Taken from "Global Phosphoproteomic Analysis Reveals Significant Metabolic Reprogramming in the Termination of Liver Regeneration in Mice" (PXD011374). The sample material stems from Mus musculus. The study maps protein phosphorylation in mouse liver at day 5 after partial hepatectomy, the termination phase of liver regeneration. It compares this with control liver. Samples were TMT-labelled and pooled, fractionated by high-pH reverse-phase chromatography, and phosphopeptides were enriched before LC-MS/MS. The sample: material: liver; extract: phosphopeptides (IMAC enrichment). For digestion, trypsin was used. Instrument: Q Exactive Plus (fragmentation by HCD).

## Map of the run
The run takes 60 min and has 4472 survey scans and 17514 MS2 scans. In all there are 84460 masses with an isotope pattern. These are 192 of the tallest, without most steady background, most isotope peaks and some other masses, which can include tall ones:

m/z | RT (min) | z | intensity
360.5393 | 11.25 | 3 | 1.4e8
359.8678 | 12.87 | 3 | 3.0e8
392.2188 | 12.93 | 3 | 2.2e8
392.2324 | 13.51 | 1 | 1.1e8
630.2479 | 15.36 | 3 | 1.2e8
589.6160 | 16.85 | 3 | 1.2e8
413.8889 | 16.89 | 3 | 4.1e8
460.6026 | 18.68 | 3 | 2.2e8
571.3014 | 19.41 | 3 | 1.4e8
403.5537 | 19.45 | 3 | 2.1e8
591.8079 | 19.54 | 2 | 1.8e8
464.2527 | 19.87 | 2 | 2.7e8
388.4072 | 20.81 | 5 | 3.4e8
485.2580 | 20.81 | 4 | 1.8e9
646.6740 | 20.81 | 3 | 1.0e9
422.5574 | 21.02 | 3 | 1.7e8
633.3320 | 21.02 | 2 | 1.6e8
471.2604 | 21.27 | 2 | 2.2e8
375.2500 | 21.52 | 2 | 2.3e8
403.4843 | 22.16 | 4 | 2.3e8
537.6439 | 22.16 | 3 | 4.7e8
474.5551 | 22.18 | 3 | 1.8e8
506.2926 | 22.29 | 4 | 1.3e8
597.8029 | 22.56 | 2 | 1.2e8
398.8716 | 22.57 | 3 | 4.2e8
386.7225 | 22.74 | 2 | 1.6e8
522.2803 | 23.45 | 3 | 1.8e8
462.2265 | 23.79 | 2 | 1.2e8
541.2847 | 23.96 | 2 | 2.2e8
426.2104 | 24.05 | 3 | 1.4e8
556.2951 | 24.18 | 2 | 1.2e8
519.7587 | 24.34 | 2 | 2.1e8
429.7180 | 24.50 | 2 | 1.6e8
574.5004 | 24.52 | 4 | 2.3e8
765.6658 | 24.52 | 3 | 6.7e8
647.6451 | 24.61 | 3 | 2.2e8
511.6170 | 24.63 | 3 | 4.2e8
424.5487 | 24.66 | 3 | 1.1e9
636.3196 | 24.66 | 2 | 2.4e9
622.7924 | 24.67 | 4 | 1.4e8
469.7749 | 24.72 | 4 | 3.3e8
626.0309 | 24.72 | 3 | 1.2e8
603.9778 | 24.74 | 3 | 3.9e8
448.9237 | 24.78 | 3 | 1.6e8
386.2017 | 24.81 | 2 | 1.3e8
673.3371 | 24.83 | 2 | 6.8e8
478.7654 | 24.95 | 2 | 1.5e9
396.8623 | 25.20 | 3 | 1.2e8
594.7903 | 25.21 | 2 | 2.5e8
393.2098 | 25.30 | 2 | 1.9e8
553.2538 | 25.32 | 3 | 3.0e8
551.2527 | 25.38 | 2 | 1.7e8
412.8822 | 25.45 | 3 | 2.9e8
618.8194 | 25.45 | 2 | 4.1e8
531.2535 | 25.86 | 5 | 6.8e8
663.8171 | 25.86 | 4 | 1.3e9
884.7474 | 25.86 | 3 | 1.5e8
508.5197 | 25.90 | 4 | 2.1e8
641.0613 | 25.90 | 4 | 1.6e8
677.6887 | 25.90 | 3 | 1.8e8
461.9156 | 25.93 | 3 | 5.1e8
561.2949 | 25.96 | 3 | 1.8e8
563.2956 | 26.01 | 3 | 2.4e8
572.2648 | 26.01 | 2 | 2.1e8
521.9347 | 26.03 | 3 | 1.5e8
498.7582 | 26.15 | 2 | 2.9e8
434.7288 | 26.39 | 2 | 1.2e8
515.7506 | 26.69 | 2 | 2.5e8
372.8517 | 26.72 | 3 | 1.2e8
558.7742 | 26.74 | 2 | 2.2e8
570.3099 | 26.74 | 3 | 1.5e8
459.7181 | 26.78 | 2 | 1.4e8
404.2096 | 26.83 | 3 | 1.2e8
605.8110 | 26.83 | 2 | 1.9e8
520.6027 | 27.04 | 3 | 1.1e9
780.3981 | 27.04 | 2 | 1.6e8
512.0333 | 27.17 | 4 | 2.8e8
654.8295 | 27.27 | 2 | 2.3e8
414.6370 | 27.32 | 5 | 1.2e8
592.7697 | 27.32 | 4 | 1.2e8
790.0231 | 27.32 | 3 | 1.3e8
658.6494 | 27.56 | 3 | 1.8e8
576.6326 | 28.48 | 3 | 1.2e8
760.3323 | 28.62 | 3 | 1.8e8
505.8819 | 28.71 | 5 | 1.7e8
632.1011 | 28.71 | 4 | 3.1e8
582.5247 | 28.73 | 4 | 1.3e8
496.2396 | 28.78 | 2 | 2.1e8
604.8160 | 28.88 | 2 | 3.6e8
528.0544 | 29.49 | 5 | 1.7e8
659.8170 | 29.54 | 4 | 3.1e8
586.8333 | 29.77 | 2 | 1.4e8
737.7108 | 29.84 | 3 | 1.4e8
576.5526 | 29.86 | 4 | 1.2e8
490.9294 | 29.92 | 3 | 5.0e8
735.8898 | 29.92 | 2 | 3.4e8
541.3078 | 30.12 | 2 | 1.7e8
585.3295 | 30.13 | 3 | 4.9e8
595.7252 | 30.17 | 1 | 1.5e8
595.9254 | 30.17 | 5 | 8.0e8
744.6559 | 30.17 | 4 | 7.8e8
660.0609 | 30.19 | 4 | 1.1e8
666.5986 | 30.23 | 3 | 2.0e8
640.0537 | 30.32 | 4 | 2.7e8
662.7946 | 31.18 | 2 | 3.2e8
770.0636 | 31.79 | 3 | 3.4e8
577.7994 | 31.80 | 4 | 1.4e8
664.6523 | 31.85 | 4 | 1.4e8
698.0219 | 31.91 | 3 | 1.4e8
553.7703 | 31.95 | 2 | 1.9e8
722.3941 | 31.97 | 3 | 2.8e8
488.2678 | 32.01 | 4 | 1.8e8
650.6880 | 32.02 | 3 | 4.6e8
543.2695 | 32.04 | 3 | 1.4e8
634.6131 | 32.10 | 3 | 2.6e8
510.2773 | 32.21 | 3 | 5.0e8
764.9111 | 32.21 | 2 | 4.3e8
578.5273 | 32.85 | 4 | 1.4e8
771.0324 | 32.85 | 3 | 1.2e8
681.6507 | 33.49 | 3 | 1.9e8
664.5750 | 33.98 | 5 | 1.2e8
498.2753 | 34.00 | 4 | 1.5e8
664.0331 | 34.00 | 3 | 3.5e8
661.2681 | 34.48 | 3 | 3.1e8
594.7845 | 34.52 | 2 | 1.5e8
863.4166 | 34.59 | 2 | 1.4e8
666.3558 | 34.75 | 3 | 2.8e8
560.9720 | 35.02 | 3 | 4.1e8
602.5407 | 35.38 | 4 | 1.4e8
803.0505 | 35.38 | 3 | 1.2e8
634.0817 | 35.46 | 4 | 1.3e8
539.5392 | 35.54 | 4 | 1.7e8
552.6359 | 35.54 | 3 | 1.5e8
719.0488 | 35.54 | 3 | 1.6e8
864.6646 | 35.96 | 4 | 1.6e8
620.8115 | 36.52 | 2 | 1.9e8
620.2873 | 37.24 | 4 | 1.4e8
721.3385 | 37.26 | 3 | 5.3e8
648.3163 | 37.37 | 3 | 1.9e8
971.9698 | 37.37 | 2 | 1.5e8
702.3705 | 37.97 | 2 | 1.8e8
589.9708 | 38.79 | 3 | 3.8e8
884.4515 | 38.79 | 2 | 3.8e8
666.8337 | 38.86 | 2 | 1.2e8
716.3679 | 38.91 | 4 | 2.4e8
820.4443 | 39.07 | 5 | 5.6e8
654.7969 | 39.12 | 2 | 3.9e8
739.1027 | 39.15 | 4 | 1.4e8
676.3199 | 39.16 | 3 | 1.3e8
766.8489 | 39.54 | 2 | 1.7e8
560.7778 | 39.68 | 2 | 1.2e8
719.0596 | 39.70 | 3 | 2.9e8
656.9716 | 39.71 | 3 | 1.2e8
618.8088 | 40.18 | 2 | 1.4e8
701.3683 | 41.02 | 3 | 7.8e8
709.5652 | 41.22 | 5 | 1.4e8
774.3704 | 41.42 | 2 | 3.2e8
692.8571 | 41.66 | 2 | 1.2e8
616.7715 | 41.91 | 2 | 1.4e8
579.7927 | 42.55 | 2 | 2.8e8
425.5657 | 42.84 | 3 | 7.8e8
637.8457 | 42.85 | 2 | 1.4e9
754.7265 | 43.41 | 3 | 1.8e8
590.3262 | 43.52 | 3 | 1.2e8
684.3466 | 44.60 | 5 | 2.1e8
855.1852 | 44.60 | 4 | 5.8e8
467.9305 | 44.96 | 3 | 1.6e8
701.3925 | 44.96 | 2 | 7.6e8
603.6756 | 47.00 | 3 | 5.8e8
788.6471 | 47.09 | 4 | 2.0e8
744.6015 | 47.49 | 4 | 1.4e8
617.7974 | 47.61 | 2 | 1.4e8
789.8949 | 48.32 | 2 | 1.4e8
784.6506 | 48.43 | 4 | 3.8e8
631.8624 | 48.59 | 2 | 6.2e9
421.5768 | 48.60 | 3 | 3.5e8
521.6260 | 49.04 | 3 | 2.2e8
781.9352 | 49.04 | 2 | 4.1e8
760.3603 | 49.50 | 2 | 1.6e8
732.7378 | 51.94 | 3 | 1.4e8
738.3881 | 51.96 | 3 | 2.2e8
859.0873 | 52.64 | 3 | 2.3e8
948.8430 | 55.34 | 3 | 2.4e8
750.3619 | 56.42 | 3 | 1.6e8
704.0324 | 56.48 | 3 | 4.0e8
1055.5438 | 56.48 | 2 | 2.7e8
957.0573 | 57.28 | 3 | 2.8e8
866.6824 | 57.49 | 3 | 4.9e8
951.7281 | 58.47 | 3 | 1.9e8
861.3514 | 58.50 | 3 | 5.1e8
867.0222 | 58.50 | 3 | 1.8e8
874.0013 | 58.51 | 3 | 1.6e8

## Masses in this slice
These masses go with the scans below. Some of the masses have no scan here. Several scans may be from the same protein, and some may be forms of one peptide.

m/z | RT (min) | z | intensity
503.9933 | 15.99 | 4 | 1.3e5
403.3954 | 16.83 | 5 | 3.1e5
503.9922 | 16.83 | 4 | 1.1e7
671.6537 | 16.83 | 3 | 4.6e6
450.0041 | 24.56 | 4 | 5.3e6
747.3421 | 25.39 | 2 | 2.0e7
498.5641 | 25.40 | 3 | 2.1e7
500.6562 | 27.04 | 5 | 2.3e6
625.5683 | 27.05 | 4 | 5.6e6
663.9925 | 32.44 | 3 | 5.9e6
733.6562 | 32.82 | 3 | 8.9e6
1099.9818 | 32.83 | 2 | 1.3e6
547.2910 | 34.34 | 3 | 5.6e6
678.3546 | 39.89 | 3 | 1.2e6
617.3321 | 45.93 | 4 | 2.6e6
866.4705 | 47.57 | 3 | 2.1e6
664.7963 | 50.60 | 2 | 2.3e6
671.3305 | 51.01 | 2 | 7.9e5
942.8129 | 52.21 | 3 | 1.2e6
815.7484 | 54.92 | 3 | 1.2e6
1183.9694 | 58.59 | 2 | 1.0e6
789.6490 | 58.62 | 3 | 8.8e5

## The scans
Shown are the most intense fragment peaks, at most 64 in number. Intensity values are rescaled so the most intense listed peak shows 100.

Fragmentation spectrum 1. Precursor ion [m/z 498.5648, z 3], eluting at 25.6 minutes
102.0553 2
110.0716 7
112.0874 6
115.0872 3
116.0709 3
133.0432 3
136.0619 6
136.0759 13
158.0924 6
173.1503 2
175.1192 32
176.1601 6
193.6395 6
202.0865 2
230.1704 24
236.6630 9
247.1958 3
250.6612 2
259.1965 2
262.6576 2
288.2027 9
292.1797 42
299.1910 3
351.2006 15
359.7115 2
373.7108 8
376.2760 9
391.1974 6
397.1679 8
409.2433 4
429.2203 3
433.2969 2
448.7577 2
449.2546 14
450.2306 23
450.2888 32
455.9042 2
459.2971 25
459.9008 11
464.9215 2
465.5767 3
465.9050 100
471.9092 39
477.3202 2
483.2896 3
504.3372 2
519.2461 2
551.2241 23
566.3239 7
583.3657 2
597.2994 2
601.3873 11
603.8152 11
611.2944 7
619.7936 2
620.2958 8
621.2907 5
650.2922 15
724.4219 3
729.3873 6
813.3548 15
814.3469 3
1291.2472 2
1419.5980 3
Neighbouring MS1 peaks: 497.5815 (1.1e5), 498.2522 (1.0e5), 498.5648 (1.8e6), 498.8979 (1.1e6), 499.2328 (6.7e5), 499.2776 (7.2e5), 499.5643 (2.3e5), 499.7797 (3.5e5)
Annotated peaks:
175.1192 → y1 +R
391.1974 → y3 +SE
551.2241 → y4 +C[Carbamidomethyl]
650.2922 → y5 +V
813.3548 → y6 +Y
193.6395 → b1²⁺ +[TMT6plex]-R
250.6612 → b2²⁺ +N
158.0924 → y1-NH3
483.2896 → b2-NH3
292.1797 → b3-H3PO4²⁺
373.7108 → b4-H3PO4²⁺
611.2944 → b8-H3PO4²⁺
465.9050 → p-H3PO4³⁺
102.0553 → immonium E
112.0874 → immonium R-NH3
133.0432 → immonium C(cam)
136.0759 → immonium Y
230.1704 → intact tag
Best match: [TMT6plex]-RNT[Phospho]YVC[Carbamidomethyl]SER - 0.99
Protein: MAP/microtubule affinity-regulating kinase 3 (Mark3, Q03141)

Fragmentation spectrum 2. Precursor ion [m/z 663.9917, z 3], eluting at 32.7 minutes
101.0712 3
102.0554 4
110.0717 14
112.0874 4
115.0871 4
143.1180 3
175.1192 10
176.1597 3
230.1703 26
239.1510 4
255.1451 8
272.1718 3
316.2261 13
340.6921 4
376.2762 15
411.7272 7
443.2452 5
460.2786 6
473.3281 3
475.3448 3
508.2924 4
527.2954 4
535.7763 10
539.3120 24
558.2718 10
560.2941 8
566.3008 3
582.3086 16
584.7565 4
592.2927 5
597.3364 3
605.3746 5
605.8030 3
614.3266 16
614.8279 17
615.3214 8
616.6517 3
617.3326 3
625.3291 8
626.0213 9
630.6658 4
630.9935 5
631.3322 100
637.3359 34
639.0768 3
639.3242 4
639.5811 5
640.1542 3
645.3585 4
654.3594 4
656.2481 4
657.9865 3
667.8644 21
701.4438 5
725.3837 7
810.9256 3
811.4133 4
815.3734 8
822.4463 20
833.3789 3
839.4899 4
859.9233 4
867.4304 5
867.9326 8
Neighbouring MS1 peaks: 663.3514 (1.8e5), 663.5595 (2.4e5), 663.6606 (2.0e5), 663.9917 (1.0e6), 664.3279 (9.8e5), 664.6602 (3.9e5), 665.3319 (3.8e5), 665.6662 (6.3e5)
Annotated peaks:
175.1192 → y1 +R
272.1718 → y2 +P
527.2954 → y5 +PAS
822.4463 → y8 +PPT
411.7272 → y8²⁺
539.3120 → y10²⁺ +VR
667.8644 → y13²⁺ +AGE
656.2481 → b4
255.1451 → y2-NH3
443.2452 → b3-H3PO4
558.2718 → b4-H3PO4
815.3734 → b7-H3PO4
535.7763 → b9-H3PO4²⁺
631.3322 → p-H3PO4³⁺
657.9865 → p-H2O³⁺
102.0554 → immonium E
112.0874 → immonium R-NH3
230.1703 → intact tag
Best match: [TMT6plex]-SGS[Phospho]DAGEVRPPTPASPR - 0.55; or [TMT6plex]-S[Phospho]GSDAGEVRPPTPASPR - 0.40
Same sequence; the site is what is uncertain.
Protein: Signal-induced proliferation-associated protein 1 (Sipa1, P46062)

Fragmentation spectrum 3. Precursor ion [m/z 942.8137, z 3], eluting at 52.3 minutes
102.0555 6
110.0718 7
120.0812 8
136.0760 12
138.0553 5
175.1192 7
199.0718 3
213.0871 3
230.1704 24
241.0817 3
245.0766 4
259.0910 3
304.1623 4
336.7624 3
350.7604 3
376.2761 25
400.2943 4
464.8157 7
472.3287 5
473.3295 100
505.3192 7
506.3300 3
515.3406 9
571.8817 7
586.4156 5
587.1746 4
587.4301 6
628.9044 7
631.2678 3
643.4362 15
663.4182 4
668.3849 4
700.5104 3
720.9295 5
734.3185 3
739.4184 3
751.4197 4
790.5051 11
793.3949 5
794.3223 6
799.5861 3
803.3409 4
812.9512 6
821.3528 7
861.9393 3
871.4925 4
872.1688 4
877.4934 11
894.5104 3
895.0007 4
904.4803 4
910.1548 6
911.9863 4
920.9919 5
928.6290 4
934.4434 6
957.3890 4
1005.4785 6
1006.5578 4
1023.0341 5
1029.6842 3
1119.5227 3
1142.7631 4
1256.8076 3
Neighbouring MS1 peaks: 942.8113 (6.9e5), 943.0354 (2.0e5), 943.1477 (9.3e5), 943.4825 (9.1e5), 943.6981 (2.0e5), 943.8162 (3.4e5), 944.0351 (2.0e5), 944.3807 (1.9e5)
Annotated peaks:
376.2761 → y1 +K[TMT6plex]
473.3295 → y2 +P
586.4156 → y3 +I
643.4362 → y4 +G
790.5051 → y5 +F
587.4301 → b1 +[TMT6plex]-K[TMT6plex]
700.5104 → b2 +I
350.7604 → b2²⁺
799.5861 → b3 +V
400.2943 → b3²⁺
928.6290 → b4 +E
464.8157 → b4²⁺
1029.6842 → b5 +T
515.3406 → b5²⁺
1142.7631 → b6 +I
571.8817 → b6²⁺
1256.8076 → b7 +N
628.9044 → b7²⁺
506.3300 → b5-H2O²⁺
663.4182 → b8-H3PO4²⁺
720.9295 → b9-H3PO4²⁺
861.9393 → b11-H3PO4²⁺
910.1548 → p-H3PO4³⁺
102.0555 → immonium E
120.0812 → immonium F
230.1704 → intact tag
Best match: [TMT6plex]-K[TMT6plex]IVETINS[Phospho]DS[Phospho]DSEFGIPK[TMT6plex] - 0.80; or [TMT6plex]-K[TMT6plex]IVETINS[Phospho]DSDS[Phospho]EFGIPK[TMT6plex] - 0.15
Same sequence; the site is what is uncertain.
Protein: DNA topoisomerase 2-beta (Top2b, Q64511)

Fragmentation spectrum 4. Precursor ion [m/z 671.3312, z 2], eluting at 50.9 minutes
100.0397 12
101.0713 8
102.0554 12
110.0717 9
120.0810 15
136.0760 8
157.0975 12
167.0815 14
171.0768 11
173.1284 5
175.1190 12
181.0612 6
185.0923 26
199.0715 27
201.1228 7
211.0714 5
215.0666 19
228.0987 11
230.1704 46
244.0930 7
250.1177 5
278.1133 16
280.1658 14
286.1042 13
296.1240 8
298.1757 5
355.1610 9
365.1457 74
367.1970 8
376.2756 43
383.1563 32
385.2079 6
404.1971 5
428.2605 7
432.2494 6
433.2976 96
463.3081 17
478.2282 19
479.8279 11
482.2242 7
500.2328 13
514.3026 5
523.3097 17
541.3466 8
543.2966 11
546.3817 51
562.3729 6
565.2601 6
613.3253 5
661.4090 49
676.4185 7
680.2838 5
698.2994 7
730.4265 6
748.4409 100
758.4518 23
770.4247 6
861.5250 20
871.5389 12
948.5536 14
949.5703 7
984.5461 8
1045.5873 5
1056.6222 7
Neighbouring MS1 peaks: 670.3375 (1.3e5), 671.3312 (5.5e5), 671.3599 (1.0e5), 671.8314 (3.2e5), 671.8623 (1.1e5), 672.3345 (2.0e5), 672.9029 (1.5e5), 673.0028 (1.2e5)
Annotated peaks:
376.2756 → y1 +K[TMT6plex]
433.2976 → y2 +G
546.3817 → y3 +L
661.4090 → y4 +D
748.4409 → y5 +S
861.5250 → y6 +L
948.5536 → y7 +S
523.3097 → y8²⁺ +P
730.4265 → y5-H2O
514.3026 → y8-H2O²⁺
199.0715 → b2-H3PO4
296.1240 → b3-H3PO4
383.1563 → b4-H3PO4
698.2994 → b7-H3PO4
102.0554 → a1
157.0975 → int(PS-CO)
167.0815 → int(PS-H2O)
173.1284 → int(SL-CO)
185.0923 → int(PS)
201.1228 → int(SL)
280.1658 → int(PSL-H2O)
298.1757 → int(PSL)
385.2079 → int(PSLS)
500.2328 → int(PSLSD)
230.1704 → intact tag
Best match: [Acetyl]-SS[Phospho]PSLSDLGK[TMT6plex] - 0.80; or [Acetyl]-S[Phospho]SPSLSDLGK[TMT6plex] - 0.15
Same sequence; the site is what is uncertain.
Protein: Proline-rich protein 5 (Prr5, Q812A5)

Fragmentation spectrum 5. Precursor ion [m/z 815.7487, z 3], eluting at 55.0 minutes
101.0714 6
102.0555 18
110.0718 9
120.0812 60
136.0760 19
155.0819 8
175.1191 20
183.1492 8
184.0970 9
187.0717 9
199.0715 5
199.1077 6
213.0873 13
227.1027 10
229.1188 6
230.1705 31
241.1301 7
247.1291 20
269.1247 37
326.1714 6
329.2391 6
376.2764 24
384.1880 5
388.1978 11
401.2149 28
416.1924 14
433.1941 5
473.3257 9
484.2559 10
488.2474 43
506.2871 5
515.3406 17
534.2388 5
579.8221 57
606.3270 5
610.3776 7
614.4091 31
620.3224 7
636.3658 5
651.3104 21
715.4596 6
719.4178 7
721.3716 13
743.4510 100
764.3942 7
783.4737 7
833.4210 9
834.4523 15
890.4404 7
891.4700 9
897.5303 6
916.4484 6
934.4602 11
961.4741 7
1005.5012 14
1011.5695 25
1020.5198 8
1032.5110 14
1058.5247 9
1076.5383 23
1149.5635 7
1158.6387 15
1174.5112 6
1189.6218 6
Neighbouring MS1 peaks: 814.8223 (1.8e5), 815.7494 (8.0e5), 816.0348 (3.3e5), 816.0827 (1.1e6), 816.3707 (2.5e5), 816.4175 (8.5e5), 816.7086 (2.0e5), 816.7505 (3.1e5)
Annotated peaks:
175.1191 → y1 +R
401.2149 → y3 +PE
488.2474 → y4 +S
651.3104 → y5 +Y
764.3942 → y6 +L
1174.5112 → y10
329.2391 → b1 +[TMT6plex]-V
515.3406 → b3 +SV
614.4091 → b4 +V
743.4510 → b5 +E
897.5303 → b7 +PG
1011.5695 → b8 +N
1158.6387 → b9 +F
384.1880 → y3-NH3
833.4210 → y7-H3PO4
934.4602 → y8-H3PO4
1005.5012 → y9-H3PO4
1076.5383 → y10-H3PO4
1189.6218 → y11-H3PO4
715.4596 → a5
155.0819 → int(PG)
199.1077 → int(EP-CO)
227.1027 → int(EP)
229.1188 → int(VE)
269.1247 → int(PGN)
326.1714 → int(VEP)
416.1924 → int(PGNF)
102.0555 → immonium E
120.0812 → immonium F
136.0760 → immonium Y
230.1705 → intact tag
Best match: [TMT6plex]-VSVVEPGNFIAATS[Phospho]LYSPER - 0.90; or [TMT6plex]-VSVVEPGNFIAAT[Phospho]SLYSPER - 0.05
Same sequence; the site is what is uncertain.
Protein: D-beta-hydroxybutyrate dehydrogenase, mitochondrial (Bdh1, Q80XN0)

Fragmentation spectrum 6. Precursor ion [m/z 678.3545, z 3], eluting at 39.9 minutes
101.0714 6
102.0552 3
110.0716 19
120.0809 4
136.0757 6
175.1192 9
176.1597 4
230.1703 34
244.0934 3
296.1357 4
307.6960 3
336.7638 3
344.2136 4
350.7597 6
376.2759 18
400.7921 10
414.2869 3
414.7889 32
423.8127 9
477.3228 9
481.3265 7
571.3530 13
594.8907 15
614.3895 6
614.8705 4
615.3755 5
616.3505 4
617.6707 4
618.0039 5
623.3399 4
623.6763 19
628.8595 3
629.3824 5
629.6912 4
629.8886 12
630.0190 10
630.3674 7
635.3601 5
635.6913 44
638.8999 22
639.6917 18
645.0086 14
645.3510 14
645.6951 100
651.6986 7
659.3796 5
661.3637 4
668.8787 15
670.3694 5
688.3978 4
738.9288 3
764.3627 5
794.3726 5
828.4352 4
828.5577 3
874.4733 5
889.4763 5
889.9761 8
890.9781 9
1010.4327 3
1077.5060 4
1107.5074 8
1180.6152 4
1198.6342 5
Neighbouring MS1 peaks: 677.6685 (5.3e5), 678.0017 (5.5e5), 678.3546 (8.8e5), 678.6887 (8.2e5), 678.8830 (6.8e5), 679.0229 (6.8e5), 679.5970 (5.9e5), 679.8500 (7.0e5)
Annotated peaks:
175.1192 → y1 +R
350.7597 → b2²⁺ +[TMT6plex]-K[TMT6plex]L
414.7889 → b3²⁺ +Q
571.3530 → b6²⁺ +PTD
614.8705 → b7²⁺ +S
688.3978 → b8²⁺ +F
738.9288 → b9²⁺ +T
794.3726 → y7-H3PO4
1107.5074 → y10-H3PO4
645.6951 → p-H3PO4³⁺
101.0714 → immonium Q
120.0809 → immonium F
230.1703 → intact tag
615.3755 → b7²⁺ iso1
Best match: [TMT6plex]-K[TMT6plex]LQPTDSFTQSS[Phospho]R - 0.50; or [TMT6plex]-K[TMT6plex]LQPTDSFTQS[Phospho]SR - 0.45; or [TMT6plex]-K[TMT6plex]LQPTDSFT[Phospho]QSSR - 0.05
Same sequence; the site is what is uncertain.
Protein: Phenazine biosynthesis-like domain-containing protein 1 (Pbld1, Q9DCG6)

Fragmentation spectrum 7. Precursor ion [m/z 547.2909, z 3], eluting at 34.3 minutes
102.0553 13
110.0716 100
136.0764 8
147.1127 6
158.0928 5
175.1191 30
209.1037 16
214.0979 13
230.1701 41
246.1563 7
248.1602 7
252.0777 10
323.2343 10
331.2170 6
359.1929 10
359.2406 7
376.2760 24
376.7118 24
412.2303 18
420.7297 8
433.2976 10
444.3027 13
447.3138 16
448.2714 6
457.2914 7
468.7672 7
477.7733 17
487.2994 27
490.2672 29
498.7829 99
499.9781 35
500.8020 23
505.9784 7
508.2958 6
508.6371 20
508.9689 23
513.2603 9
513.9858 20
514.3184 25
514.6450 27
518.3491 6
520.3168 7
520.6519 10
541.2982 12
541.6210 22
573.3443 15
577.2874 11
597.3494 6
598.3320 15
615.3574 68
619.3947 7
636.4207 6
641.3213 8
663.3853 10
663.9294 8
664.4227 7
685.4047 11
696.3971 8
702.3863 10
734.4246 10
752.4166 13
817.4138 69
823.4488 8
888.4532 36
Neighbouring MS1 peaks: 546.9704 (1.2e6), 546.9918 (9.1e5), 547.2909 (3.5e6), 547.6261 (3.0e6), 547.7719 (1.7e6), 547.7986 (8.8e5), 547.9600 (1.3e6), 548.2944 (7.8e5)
Annotated peaks:
175.1191 → y1 +R
246.1563 → y2 +A
359.2406 → y3 +I
487.2994 → y4 +Q
615.3574 → y5 +Q
752.4166 → y6 +H
376.7118 → y6²⁺
823.4488 → y7 +A
412.2303 → y7²⁺
331.2170 → b1 +[TMT6plex]-T
444.3027 → b2 +L
573.3443 → b3 +E
702.3863 → b4 +E
817.4138 → b5 +D
888.4532 → b6 +A
513.2603 → b7²⁺ +H
577.2874 → b8²⁺ +Q
641.3213 → b9²⁺ +Q
158.0928 → y1-NH3
598.3320 → y5-NH3
541.6210 → p-NH3³⁺
209.1037 → int(AH)
102.0553 → immonium E
110.0716 → immonium H
230.1701 → intact tag
Best match: [TMT6plex]-TLEEDAHQQIAR - 0.99
Protein: Phenazine biosynthesis-like domain-containing protein 1 (Pbld1, Q9DCG6)

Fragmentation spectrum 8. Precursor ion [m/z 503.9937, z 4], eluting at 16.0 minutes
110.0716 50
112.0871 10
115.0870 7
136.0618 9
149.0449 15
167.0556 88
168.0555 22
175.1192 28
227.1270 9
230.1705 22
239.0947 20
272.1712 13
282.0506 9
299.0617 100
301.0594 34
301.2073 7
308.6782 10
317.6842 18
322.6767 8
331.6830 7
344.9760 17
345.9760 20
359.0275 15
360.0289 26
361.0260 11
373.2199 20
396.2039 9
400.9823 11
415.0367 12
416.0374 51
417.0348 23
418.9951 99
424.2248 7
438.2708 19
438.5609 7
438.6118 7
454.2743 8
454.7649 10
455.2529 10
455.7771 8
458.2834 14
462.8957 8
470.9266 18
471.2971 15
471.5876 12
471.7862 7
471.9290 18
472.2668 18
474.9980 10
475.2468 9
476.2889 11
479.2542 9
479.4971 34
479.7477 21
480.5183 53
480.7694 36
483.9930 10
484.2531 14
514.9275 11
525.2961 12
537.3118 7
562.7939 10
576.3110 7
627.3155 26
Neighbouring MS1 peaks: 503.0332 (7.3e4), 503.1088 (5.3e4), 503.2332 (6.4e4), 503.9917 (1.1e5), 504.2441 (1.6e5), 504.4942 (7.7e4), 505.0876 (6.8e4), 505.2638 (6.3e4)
Annotated peaks:
175.1192 → y1 +R
373.2199 → y3 +PT
301.2073 → b1 +[TMT6plex]-A
438.2708 → b2 +H
525.2961 → b3 +S
331.6830 → b4²⁺ +H
396.2039 → b5²⁺ +E
562.7939 → y11-H3PO4²⁺
627.3155 → y12-H3PO4²⁺
322.6767 → b4-H2O²⁺
479.4971 → p-H3PO4⁴⁺
110.0716 → immonium H
112.0871 → immonium R-NH3
230.1705 → intact tag
479.7477 → p-H3PO4⁴⁺ iso1
Best match: [TMT6plex]-AHSHEDASRPAAT[Phospho]PTR - 0.65; or [TMT6plex]-AHSHEDAS[Phospho]RPAATPTR - 0.25
Same sequence; the site is what is uncertain.
Protein: Signal-induced proliferation-associated protein 1 (Sipa1, P46062)

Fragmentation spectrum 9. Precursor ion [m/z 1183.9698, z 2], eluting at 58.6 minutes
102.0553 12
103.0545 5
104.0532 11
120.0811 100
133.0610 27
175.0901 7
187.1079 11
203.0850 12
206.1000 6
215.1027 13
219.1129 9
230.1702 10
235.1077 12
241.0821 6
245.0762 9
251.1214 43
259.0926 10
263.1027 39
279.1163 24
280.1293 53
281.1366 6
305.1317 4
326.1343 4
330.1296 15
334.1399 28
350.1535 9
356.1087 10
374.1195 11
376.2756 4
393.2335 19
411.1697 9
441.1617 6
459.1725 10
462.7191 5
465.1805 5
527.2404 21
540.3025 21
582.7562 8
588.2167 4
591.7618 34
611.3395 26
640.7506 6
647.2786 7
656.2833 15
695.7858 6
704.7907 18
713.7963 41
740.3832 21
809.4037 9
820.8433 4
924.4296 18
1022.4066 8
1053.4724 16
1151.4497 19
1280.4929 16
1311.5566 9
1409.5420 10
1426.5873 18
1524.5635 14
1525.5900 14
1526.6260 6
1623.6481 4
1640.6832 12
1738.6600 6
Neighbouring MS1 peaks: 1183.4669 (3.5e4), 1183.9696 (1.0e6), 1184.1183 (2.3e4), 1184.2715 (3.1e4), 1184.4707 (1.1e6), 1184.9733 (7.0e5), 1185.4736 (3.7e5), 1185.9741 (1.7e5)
Annotated peaks:
133.0610 → y1 +N
280.1293 → y2 +F
411.1697 → y3 +M
393.2335 → b1 +[TMT6plex]-Y
540.3025 → b2 +F
611.3395 → b3 +A
740.3832 → b4 +E
1022.4066 → b6 +S[Phospho]D
1151.4497 → b7 +E
1280.4929 → b8 +E
1409.5420 → b9 +E
1524.5635 → b10 +D
1738.6600 → b12 +VD
263.1027 → y2-NH3
465.1805 → y4-NH3
809.4037 → b5-H3PO4
924.4296 → b6-H3PO4
1053.4724 → b7-H3PO4
1311.5566 → b9-H3PO4
1426.5873 → b10-H3PO4
1640.6832 → b12-H3PO4
175.0901 → int(AM-CO)
187.1079 → int(DV-CO)
203.0850 → int(AM)
215.1027 → int(DV)
219.1129 → int(FA)
241.0821 → int(EE-H2O)
245.0762 → int(DE)
251.1214 → int(MF-CO)
259.0926 → int(EE)
279.1163 → int(MF)
330.1296 → int(DVD)
334.1399 → int(DFA)
350.1535 → int(FAM)
356.1087 → int(DEE-H2O)
374.1195 → int(DEE)
459.1725 → int(EDVD)
102.0553 → immonium E
104.0532 → immonium M
120.0811 → immonium F
230.1702 → intact tag
Best match: [TMT6plex]-YFAES[Phospho]DEEEDVDFAMFN - 0.99
Protein: DNA topoisomerase 2-beta (Top2b, Q64511)

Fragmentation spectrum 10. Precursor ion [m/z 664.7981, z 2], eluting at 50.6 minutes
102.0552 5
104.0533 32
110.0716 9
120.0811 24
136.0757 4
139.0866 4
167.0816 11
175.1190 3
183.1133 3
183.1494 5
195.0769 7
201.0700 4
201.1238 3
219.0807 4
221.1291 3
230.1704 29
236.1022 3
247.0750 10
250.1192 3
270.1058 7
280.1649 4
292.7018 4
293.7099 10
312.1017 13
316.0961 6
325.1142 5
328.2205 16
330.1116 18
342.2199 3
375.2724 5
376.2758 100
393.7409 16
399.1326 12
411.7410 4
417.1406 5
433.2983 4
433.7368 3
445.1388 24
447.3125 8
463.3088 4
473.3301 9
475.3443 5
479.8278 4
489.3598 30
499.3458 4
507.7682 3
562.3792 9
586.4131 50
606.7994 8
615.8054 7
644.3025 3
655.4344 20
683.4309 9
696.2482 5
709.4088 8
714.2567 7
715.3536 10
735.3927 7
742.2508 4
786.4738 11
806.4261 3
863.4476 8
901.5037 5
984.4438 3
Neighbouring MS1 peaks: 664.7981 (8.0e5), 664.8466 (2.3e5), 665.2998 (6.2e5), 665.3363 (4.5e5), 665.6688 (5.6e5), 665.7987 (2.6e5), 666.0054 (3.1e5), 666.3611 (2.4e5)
Annotated peaks: no ion series assigned
Best match: none found

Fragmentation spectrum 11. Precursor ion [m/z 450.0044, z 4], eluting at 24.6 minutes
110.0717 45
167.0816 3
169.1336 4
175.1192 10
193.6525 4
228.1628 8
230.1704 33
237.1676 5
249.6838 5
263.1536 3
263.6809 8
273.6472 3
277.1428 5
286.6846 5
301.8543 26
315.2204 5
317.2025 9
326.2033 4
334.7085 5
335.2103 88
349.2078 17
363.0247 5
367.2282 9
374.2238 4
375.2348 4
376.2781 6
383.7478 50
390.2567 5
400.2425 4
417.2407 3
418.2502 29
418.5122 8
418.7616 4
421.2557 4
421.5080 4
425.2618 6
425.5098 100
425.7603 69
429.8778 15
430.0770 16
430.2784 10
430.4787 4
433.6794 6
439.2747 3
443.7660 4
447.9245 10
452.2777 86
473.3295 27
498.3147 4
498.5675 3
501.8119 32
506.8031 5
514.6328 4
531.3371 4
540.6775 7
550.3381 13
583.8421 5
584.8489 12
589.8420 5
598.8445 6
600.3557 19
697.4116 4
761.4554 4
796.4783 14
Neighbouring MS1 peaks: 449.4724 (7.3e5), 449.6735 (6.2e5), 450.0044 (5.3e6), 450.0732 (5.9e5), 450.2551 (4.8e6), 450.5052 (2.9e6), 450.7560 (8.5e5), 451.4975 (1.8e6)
Annotated peaks:
376.2781 → y1 +K[TMT6plex]
473.3295 → y2 +P
237.1676 → y2²⁺
315.2204 → y3²⁺ +R
383.7478 → y4²⁺ +H
452.2777 → y5²⁺ +H
301.8543 → y5³⁺
501.8119 → y6²⁺ +V
550.3381 → y7²⁺ +P
367.2282 → y7³⁺
317.2025 → b1 +[TMT6plex]-S
418.2502 → b2 +T
531.3371 → b3 +I
375.2348 → y4-NH3²⁺
443.7660 → y5-NH3²⁺
584.8489 → y8-H3PO4²⁺
400.2425 → b2-H2O
600.3557 → b4-H3PO4
697.4116 → b5-H3PO4
796.4783 → b6-H3PO4
390.2567 → a2
425.5098 → p-H3PO4⁴⁺
110.0717 → immonium H
230.1704 → intact tag
425.7603 → p-H3PO4⁴⁺ iso1
Best match: [TMT6plex]-STIS[Phospho]PVHHRPK[TMT6plex] - 0.99
Protein: PDZ domain-containing protein MAGIX (Magix, Q4KL35)

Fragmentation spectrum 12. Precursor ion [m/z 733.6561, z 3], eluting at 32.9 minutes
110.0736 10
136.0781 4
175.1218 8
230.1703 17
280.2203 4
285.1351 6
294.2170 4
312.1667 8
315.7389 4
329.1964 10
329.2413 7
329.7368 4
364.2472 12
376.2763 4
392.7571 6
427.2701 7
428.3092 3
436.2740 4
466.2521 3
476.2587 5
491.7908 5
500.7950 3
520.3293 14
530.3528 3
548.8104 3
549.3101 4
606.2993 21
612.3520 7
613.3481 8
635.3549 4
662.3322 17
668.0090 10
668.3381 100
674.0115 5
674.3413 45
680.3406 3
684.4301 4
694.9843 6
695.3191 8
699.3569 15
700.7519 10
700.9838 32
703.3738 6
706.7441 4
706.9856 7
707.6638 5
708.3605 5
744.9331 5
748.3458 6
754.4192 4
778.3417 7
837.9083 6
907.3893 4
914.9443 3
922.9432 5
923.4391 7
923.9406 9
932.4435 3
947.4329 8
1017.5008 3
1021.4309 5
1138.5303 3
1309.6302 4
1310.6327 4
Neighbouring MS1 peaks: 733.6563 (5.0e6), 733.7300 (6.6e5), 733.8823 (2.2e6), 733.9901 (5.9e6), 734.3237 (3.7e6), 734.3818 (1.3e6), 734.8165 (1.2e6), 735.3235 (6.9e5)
Annotated peaks:
175.1218 → y1 +R
329.1964 → y3 +PG
606.2993 → y5 +YN
778.3417 → y7 +GD
907.3893 → y8 +E
1021.4309 → y9 +N
294.2170 → b1²⁺ +[TMT6plex]-K[TMT6plex]
329.7368 → b2²⁺ +A
312.1667 → y3-NH3
364.2472 → b3-H3PO4²⁺
392.7571 → b4-H3PO4²⁺
476.2587 → b5-H3PO4²⁺
748.3458 → b10-H3PO4²⁺
136.0781 → immonium Y
230.1703 → intact tag
Best match: [TMT6plex]-K[TMT6plex]AS[Phospho]GS[Phospho]ENEGDYNPGR - 0.99
Protein: DNA topoisomerase 2-beta (Top2b, Q64511)

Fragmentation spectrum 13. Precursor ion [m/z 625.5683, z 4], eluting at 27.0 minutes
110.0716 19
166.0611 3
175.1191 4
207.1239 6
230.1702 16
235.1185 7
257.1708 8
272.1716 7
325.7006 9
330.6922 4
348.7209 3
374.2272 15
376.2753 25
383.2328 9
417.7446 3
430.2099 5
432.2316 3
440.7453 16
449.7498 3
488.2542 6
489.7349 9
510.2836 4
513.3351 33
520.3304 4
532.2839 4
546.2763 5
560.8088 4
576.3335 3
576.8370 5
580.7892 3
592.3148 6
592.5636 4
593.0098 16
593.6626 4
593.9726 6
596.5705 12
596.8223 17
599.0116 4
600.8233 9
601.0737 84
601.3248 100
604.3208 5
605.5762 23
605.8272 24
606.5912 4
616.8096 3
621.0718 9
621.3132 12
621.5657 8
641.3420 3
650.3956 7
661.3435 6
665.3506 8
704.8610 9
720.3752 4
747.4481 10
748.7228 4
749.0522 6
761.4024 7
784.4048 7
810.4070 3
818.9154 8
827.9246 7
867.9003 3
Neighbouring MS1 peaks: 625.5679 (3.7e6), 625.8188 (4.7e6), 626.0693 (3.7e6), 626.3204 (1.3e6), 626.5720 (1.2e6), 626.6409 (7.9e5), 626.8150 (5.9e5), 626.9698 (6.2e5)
Annotated peaks:
376.2753 → y1 +K[TMT6plex]
513.3351 → y2 +H
257.1708 → y2²⁺
650.3956 → y3 +H
325.7006 → y3²⁺
747.4481 → y4 +P
374.2272 → y4²⁺
417.7446 → y5²⁺ +S
510.2836 → y7²⁺ +GQ
560.8088 → y8²⁺ +T
604.3208 → y9²⁺ +S
661.3435 → y10²⁺ +N
704.8610 → y11²⁺ +S
761.4024 → y12²⁺ +L
818.9154 → y13²⁺ +D
348.7209 → b4²⁺
489.7349 → b6²⁺ +S[Phospho]D
546.2763 → b7²⁺ +L
810.4070 → y13-NH3²⁺
383.2328 → b5-H3PO4²⁺
440.7453 → b6-H3PO4²⁺
580.7892 → b8-H2O²⁺
641.3420 → b10-H3PO4²⁺
720.3752 → b12-H3PO4²⁺
784.4048 → b13-H3PO4²⁺
827.9246 → b14-H3PO4²⁺
867.9003 → b14-H2O²⁺
601.0737 → p-H3PO4⁴⁺
621.0718 → p-H2O⁴⁺
621.3132 → p-NH3⁴⁺
207.1239 → int(PH-CO)
235.1185 → int(PH)
110.0716 → immonium H
230.1702 → intact tag
601.3248 → p-H3PO4⁴⁺ iso1
621.5657 → p-NH3⁴⁺ iso1
Best match: [TMT6plex]-VRPNS[Phospho]DLSNSTGQSPHHK[TMT6plex] - 0.99
Protein: MAP/microtubule affinity-regulating kinase 3 (Mark3, Q03141)

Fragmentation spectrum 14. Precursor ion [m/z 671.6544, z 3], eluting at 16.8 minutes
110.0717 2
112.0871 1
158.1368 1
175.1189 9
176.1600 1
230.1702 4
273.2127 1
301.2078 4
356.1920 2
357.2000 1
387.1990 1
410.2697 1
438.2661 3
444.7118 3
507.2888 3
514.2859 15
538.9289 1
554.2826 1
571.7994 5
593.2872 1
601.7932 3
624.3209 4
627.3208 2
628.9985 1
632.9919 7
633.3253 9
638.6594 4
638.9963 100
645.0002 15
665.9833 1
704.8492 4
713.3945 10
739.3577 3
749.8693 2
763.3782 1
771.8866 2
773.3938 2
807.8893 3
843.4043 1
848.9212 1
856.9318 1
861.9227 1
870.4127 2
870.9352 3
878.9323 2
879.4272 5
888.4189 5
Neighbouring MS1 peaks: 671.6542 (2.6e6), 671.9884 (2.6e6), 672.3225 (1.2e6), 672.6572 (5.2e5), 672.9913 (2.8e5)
Annotated peaks:
175.1189 → y1 +R
713.3945 → y7
357.2000 → y7²⁺
514.2859 → y10²⁺ +ASR
571.7994 → y11²⁺ +D
704.8492 → y13²⁺ +HE
301.2078 → b1 +[TMT6plex]-A
438.2661 → b2 +H
356.1920 → y3-NH3
627.3208 → y12-H2O²⁺
739.3577 → y14-H3PO4²⁺
807.8893 → y15-H3PO4²⁺
507.2888 → b3-H3PO4
773.3938 → b5-H3PO4
387.1990 → b5-H3PO4²⁺
888.4189 → b6-H3PO4
444.7118 → b6-H3PO4²⁺
601.7932 → b9-H3PO4²⁺
771.8866 → b13-H3PO4²⁺
870.9352 → b15-H3PO4²⁺
273.2127 → a1
410.2697 → a2
638.9963 → p-H3PO4³⁺
665.9833 → p-NH3³⁺
110.0717 → immonium H
112.0871 → immonium R-NH3
230.1702 → intact tag
Best match: [TMT6plex]-AHS[Phospho]HEDASRPAATPTR - 0.99
Protein: Signal-induced proliferation-associated protein 1 (Sipa1, P46062)

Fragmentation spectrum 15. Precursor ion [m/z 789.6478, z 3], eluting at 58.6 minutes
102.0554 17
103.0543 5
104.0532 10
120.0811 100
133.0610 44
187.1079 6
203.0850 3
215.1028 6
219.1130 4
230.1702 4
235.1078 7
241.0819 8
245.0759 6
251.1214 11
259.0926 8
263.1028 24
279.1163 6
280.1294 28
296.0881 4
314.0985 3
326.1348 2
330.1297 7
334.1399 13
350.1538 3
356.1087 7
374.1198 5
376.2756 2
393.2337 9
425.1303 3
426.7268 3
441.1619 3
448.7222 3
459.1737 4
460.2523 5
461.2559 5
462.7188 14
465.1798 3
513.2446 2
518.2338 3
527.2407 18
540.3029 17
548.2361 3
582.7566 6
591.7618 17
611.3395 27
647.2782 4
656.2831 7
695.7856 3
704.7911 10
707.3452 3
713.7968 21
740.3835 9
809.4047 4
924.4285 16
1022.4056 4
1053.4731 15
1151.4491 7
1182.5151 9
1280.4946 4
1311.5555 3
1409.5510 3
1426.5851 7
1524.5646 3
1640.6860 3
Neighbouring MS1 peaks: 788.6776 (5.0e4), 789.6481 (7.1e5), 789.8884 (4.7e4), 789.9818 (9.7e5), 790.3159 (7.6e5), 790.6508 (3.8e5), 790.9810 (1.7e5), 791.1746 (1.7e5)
The same neutral mass as scan 9, in a different charge state and at about the same time. The peaks in common include scan 9's b3, b4, b6, b7, b8, b10, y1 and y2.
Annotated peaks:
133.0610 → y1 +N
280.1294 → y2 +F
393.2337 → b1 +[TMT6plex]-Y
540.3029 → b2 +F
611.3395 → b3 +A
740.3835 → b4 +E
1022.4056 → b6 +S[Phospho]D
1151.4491 → b7 +E
1280.4946 → b8 +E
1524.5646 → b10 +ED
263.1028 → y2-NH3
465.1798 → y4-NH3
809.4047 → b5-H3PO4
924.4285 → b6-H3PO4
1053.4731 → b7-H3PO4
1182.5151 → b8-H3PO4
1311.5555 → b9-H3PO4
1426.5851 → b10-H3PO4
1640.6860 → b12-H3PO4
187.1079 → int(DV-CO)
203.0850 → int(AM)
215.1028 → int(DV)
219.1130 → int(FA)
241.0819 → int(EE-H2O)
245.0759 → int(DE)
251.1214 → int(MF-CO)
259.0926 → int(EE)
279.1163 → int(MF)
330.1297 → int(DVD)
334.1399 → int(DFA)
350.1538 → int(FAM)
356.1087 → int(DEE-H2O)
374.1198 → int(DEE)
459.1737 → int(EDVD)
102.0554 → immonium E
104.0532 → immonium M
120.0811 → immonium F
230.1702 → intact tag
Best match: [TMT6plex]-YFAES[Phospho]DEEEDVDFAMFN - 0.99
Protein: DNA topoisomerase 2-beta (Top2b, Q64511)

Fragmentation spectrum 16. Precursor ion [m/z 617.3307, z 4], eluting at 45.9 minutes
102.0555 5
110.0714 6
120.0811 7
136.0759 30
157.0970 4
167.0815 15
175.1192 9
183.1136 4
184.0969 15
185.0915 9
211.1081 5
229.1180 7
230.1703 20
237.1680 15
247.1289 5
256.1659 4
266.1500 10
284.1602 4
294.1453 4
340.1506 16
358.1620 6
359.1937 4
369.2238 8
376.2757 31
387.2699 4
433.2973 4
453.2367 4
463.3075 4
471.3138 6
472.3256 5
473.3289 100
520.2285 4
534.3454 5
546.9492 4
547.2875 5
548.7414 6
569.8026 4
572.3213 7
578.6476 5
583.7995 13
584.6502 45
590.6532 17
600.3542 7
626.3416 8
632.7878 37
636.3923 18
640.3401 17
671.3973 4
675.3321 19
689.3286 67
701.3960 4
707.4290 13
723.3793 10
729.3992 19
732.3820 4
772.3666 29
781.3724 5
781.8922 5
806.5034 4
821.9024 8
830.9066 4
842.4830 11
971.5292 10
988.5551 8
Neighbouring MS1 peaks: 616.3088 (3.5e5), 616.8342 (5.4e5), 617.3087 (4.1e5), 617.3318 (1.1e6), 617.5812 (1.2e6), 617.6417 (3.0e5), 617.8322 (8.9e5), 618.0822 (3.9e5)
Annotated peaks:
376.2757 → y1 +K[TMT6plex]
473.3289 → y2 +P
237.1680 → y2²⁺
636.3923 → y3 +Y
707.4290 → y4 +A
806.5034 → y5 +V
520.2285 → b6²⁺
548.7414 → b7²⁺ +G
632.7878 → b9²⁺ +PA
689.3286 → b10²⁺ +I
781.3724 → b12²⁺ +PS
830.9066 → b13²⁺ +V
583.7995 → b9-H3PO4²⁺
640.3401 → b10-H3PO4²⁺
732.3820 → b12-H3PO4²⁺
772.3666 → b12-H2O²⁺
821.9024 → b13-H2O²⁺
157.0970 → int(PS-CO)
167.0815 → int(PS-H2O)
185.0915 → int(PS)
266.1500 → int(PSV-H2O)
284.1602 → int(PSV)
110.0714 → immonium H
136.0759 → immonium Y
230.1703 → intact tag
Best match: [TMT6plex]-RYS[Phospho]DHAGPAIPSVVAYPK[TMT6plex] - 0.90; or [TMT6plex]-RY[Phospho]SDHAGPAIPSVVAYPK[TMT6plex] - 0.10
Same sequence; the site is what is uncertain.
Protein: MAP/microtubule affinity-regulating kinase 3 (Mark3, Q03141)

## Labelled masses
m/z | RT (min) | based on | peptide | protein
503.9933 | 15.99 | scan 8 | [TMT6plex]-AHSHEDASRPAAT[Phospho]PTR (site uncertain) | Sipa1
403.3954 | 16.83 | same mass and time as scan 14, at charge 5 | [TMT6plex]-AHS[Phospho]HEDASRPAATPTR | Sipa1
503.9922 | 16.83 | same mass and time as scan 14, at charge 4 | [TMT6plex]-AHS[Phospho]HEDASRPAATPTR | Sipa1
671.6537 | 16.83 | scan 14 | [TMT6plex]-AHS[Phospho]HEDASRPAATPTR | Sipa1
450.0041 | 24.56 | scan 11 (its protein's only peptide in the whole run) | [TMT6plex]-STIS[Phospho]PVHHRPK[TMT6plex] | Magix (rests on one peptide)
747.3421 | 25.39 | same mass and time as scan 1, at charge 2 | [TMT6plex]-RNT[Phospho]YVC[Carbamidomethyl]SER | Mark3
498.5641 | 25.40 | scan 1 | [TMT6plex]-RNT[Phospho]YVC[Carbamidomethyl]SER | Mark3
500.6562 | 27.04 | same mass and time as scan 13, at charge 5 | [TMT6plex]-VRPNS[Phospho]DLSNSTGQSPHHK[TMT6plex] | Mark3
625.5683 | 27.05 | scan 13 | [TMT6plex]-VRPNS[Phospho]DLSNSTGQSPHHK[TMT6plex] | Mark3
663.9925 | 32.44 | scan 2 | [TMT6plex]-SGS[Phospho]DAGEVRPPTPASPR (site uncertain) | Sipa1
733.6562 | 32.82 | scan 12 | [TMT6plex]-K[TMT6plex]AS[Phospho]GS[Phospho]ENEGDYNPGR | Top2b
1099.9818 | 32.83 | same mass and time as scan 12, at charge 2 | [TMT6plex]-K[TMT6plex]AS[Phospho]GS[Phospho]ENEGDYNPGR | Top2b
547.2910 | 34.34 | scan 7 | [TMT6plex]-TLEEDAHQQIAR | Pbld1
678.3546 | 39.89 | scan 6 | [TMT6plex]-K[TMT6plex]LQPTDSFTQSS[Phospho]R (site uncertain) | Pbld1
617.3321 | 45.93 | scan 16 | [TMT6plex]-RYS[Phospho]DHAGPAIPSVVAYPK[TMT6plex] (site uncertain) | Mark3
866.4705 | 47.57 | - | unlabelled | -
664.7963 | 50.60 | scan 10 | unlabelled | -
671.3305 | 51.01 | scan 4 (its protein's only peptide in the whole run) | [Acetyl]-SS[Phospho]PSLSDLGK[TMT6plex] (site uncertain) | Prr5 (rests on one peptide)
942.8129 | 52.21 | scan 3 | [TMT6plex]-K[TMT6plex]IVETINS[Phospho]DS[Phospho]DSEFGIPK[TMT6plex] (site uncertain) | Top2b
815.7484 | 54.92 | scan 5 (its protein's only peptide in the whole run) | [TMT6plex]-VSVVEPGNFIAATS[Phospho]LYSPER (site uncertain) | Bdh1 (rests on one peptide)
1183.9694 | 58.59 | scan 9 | [TMT6plex]-YFAES[Phospho]DEEEDVDFAMFN | Top2b
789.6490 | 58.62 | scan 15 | [TMT6plex]-YFAES[Phospho]DEEEDVDFAMFN | Top2b

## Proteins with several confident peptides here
- Scans 1, 13 and 16: 3 peptides of MAP/microtubule affinity-regulating kinase 3 (Mark3, Q03141). These scans cover residues 387-404, 417-434 and 505-513 of its 753 residues.
- Scans 2, 8 and 14: 2 peptides of Signal-induced proliferation-associated protein 1 (Sipa1, P46062). These scans cover residues 51-67 and 70-85 of its 1037 residues.
- Scans 3, 9, 12 and 15: 3 peptides of DNA topoisomerase 2-beta (Top2b, Q64511). These scans cover residues 1502-1519, 1535-1549 and 1596-1612 of its 1612 residues.
- Scans 6 and 7: 2 peptides of Phenazine biosynthesis-like domain-containing protein 1 (Pbld1, Q9DCG6). These scans cover residues 29-40 and 52-64 of its 288 residues.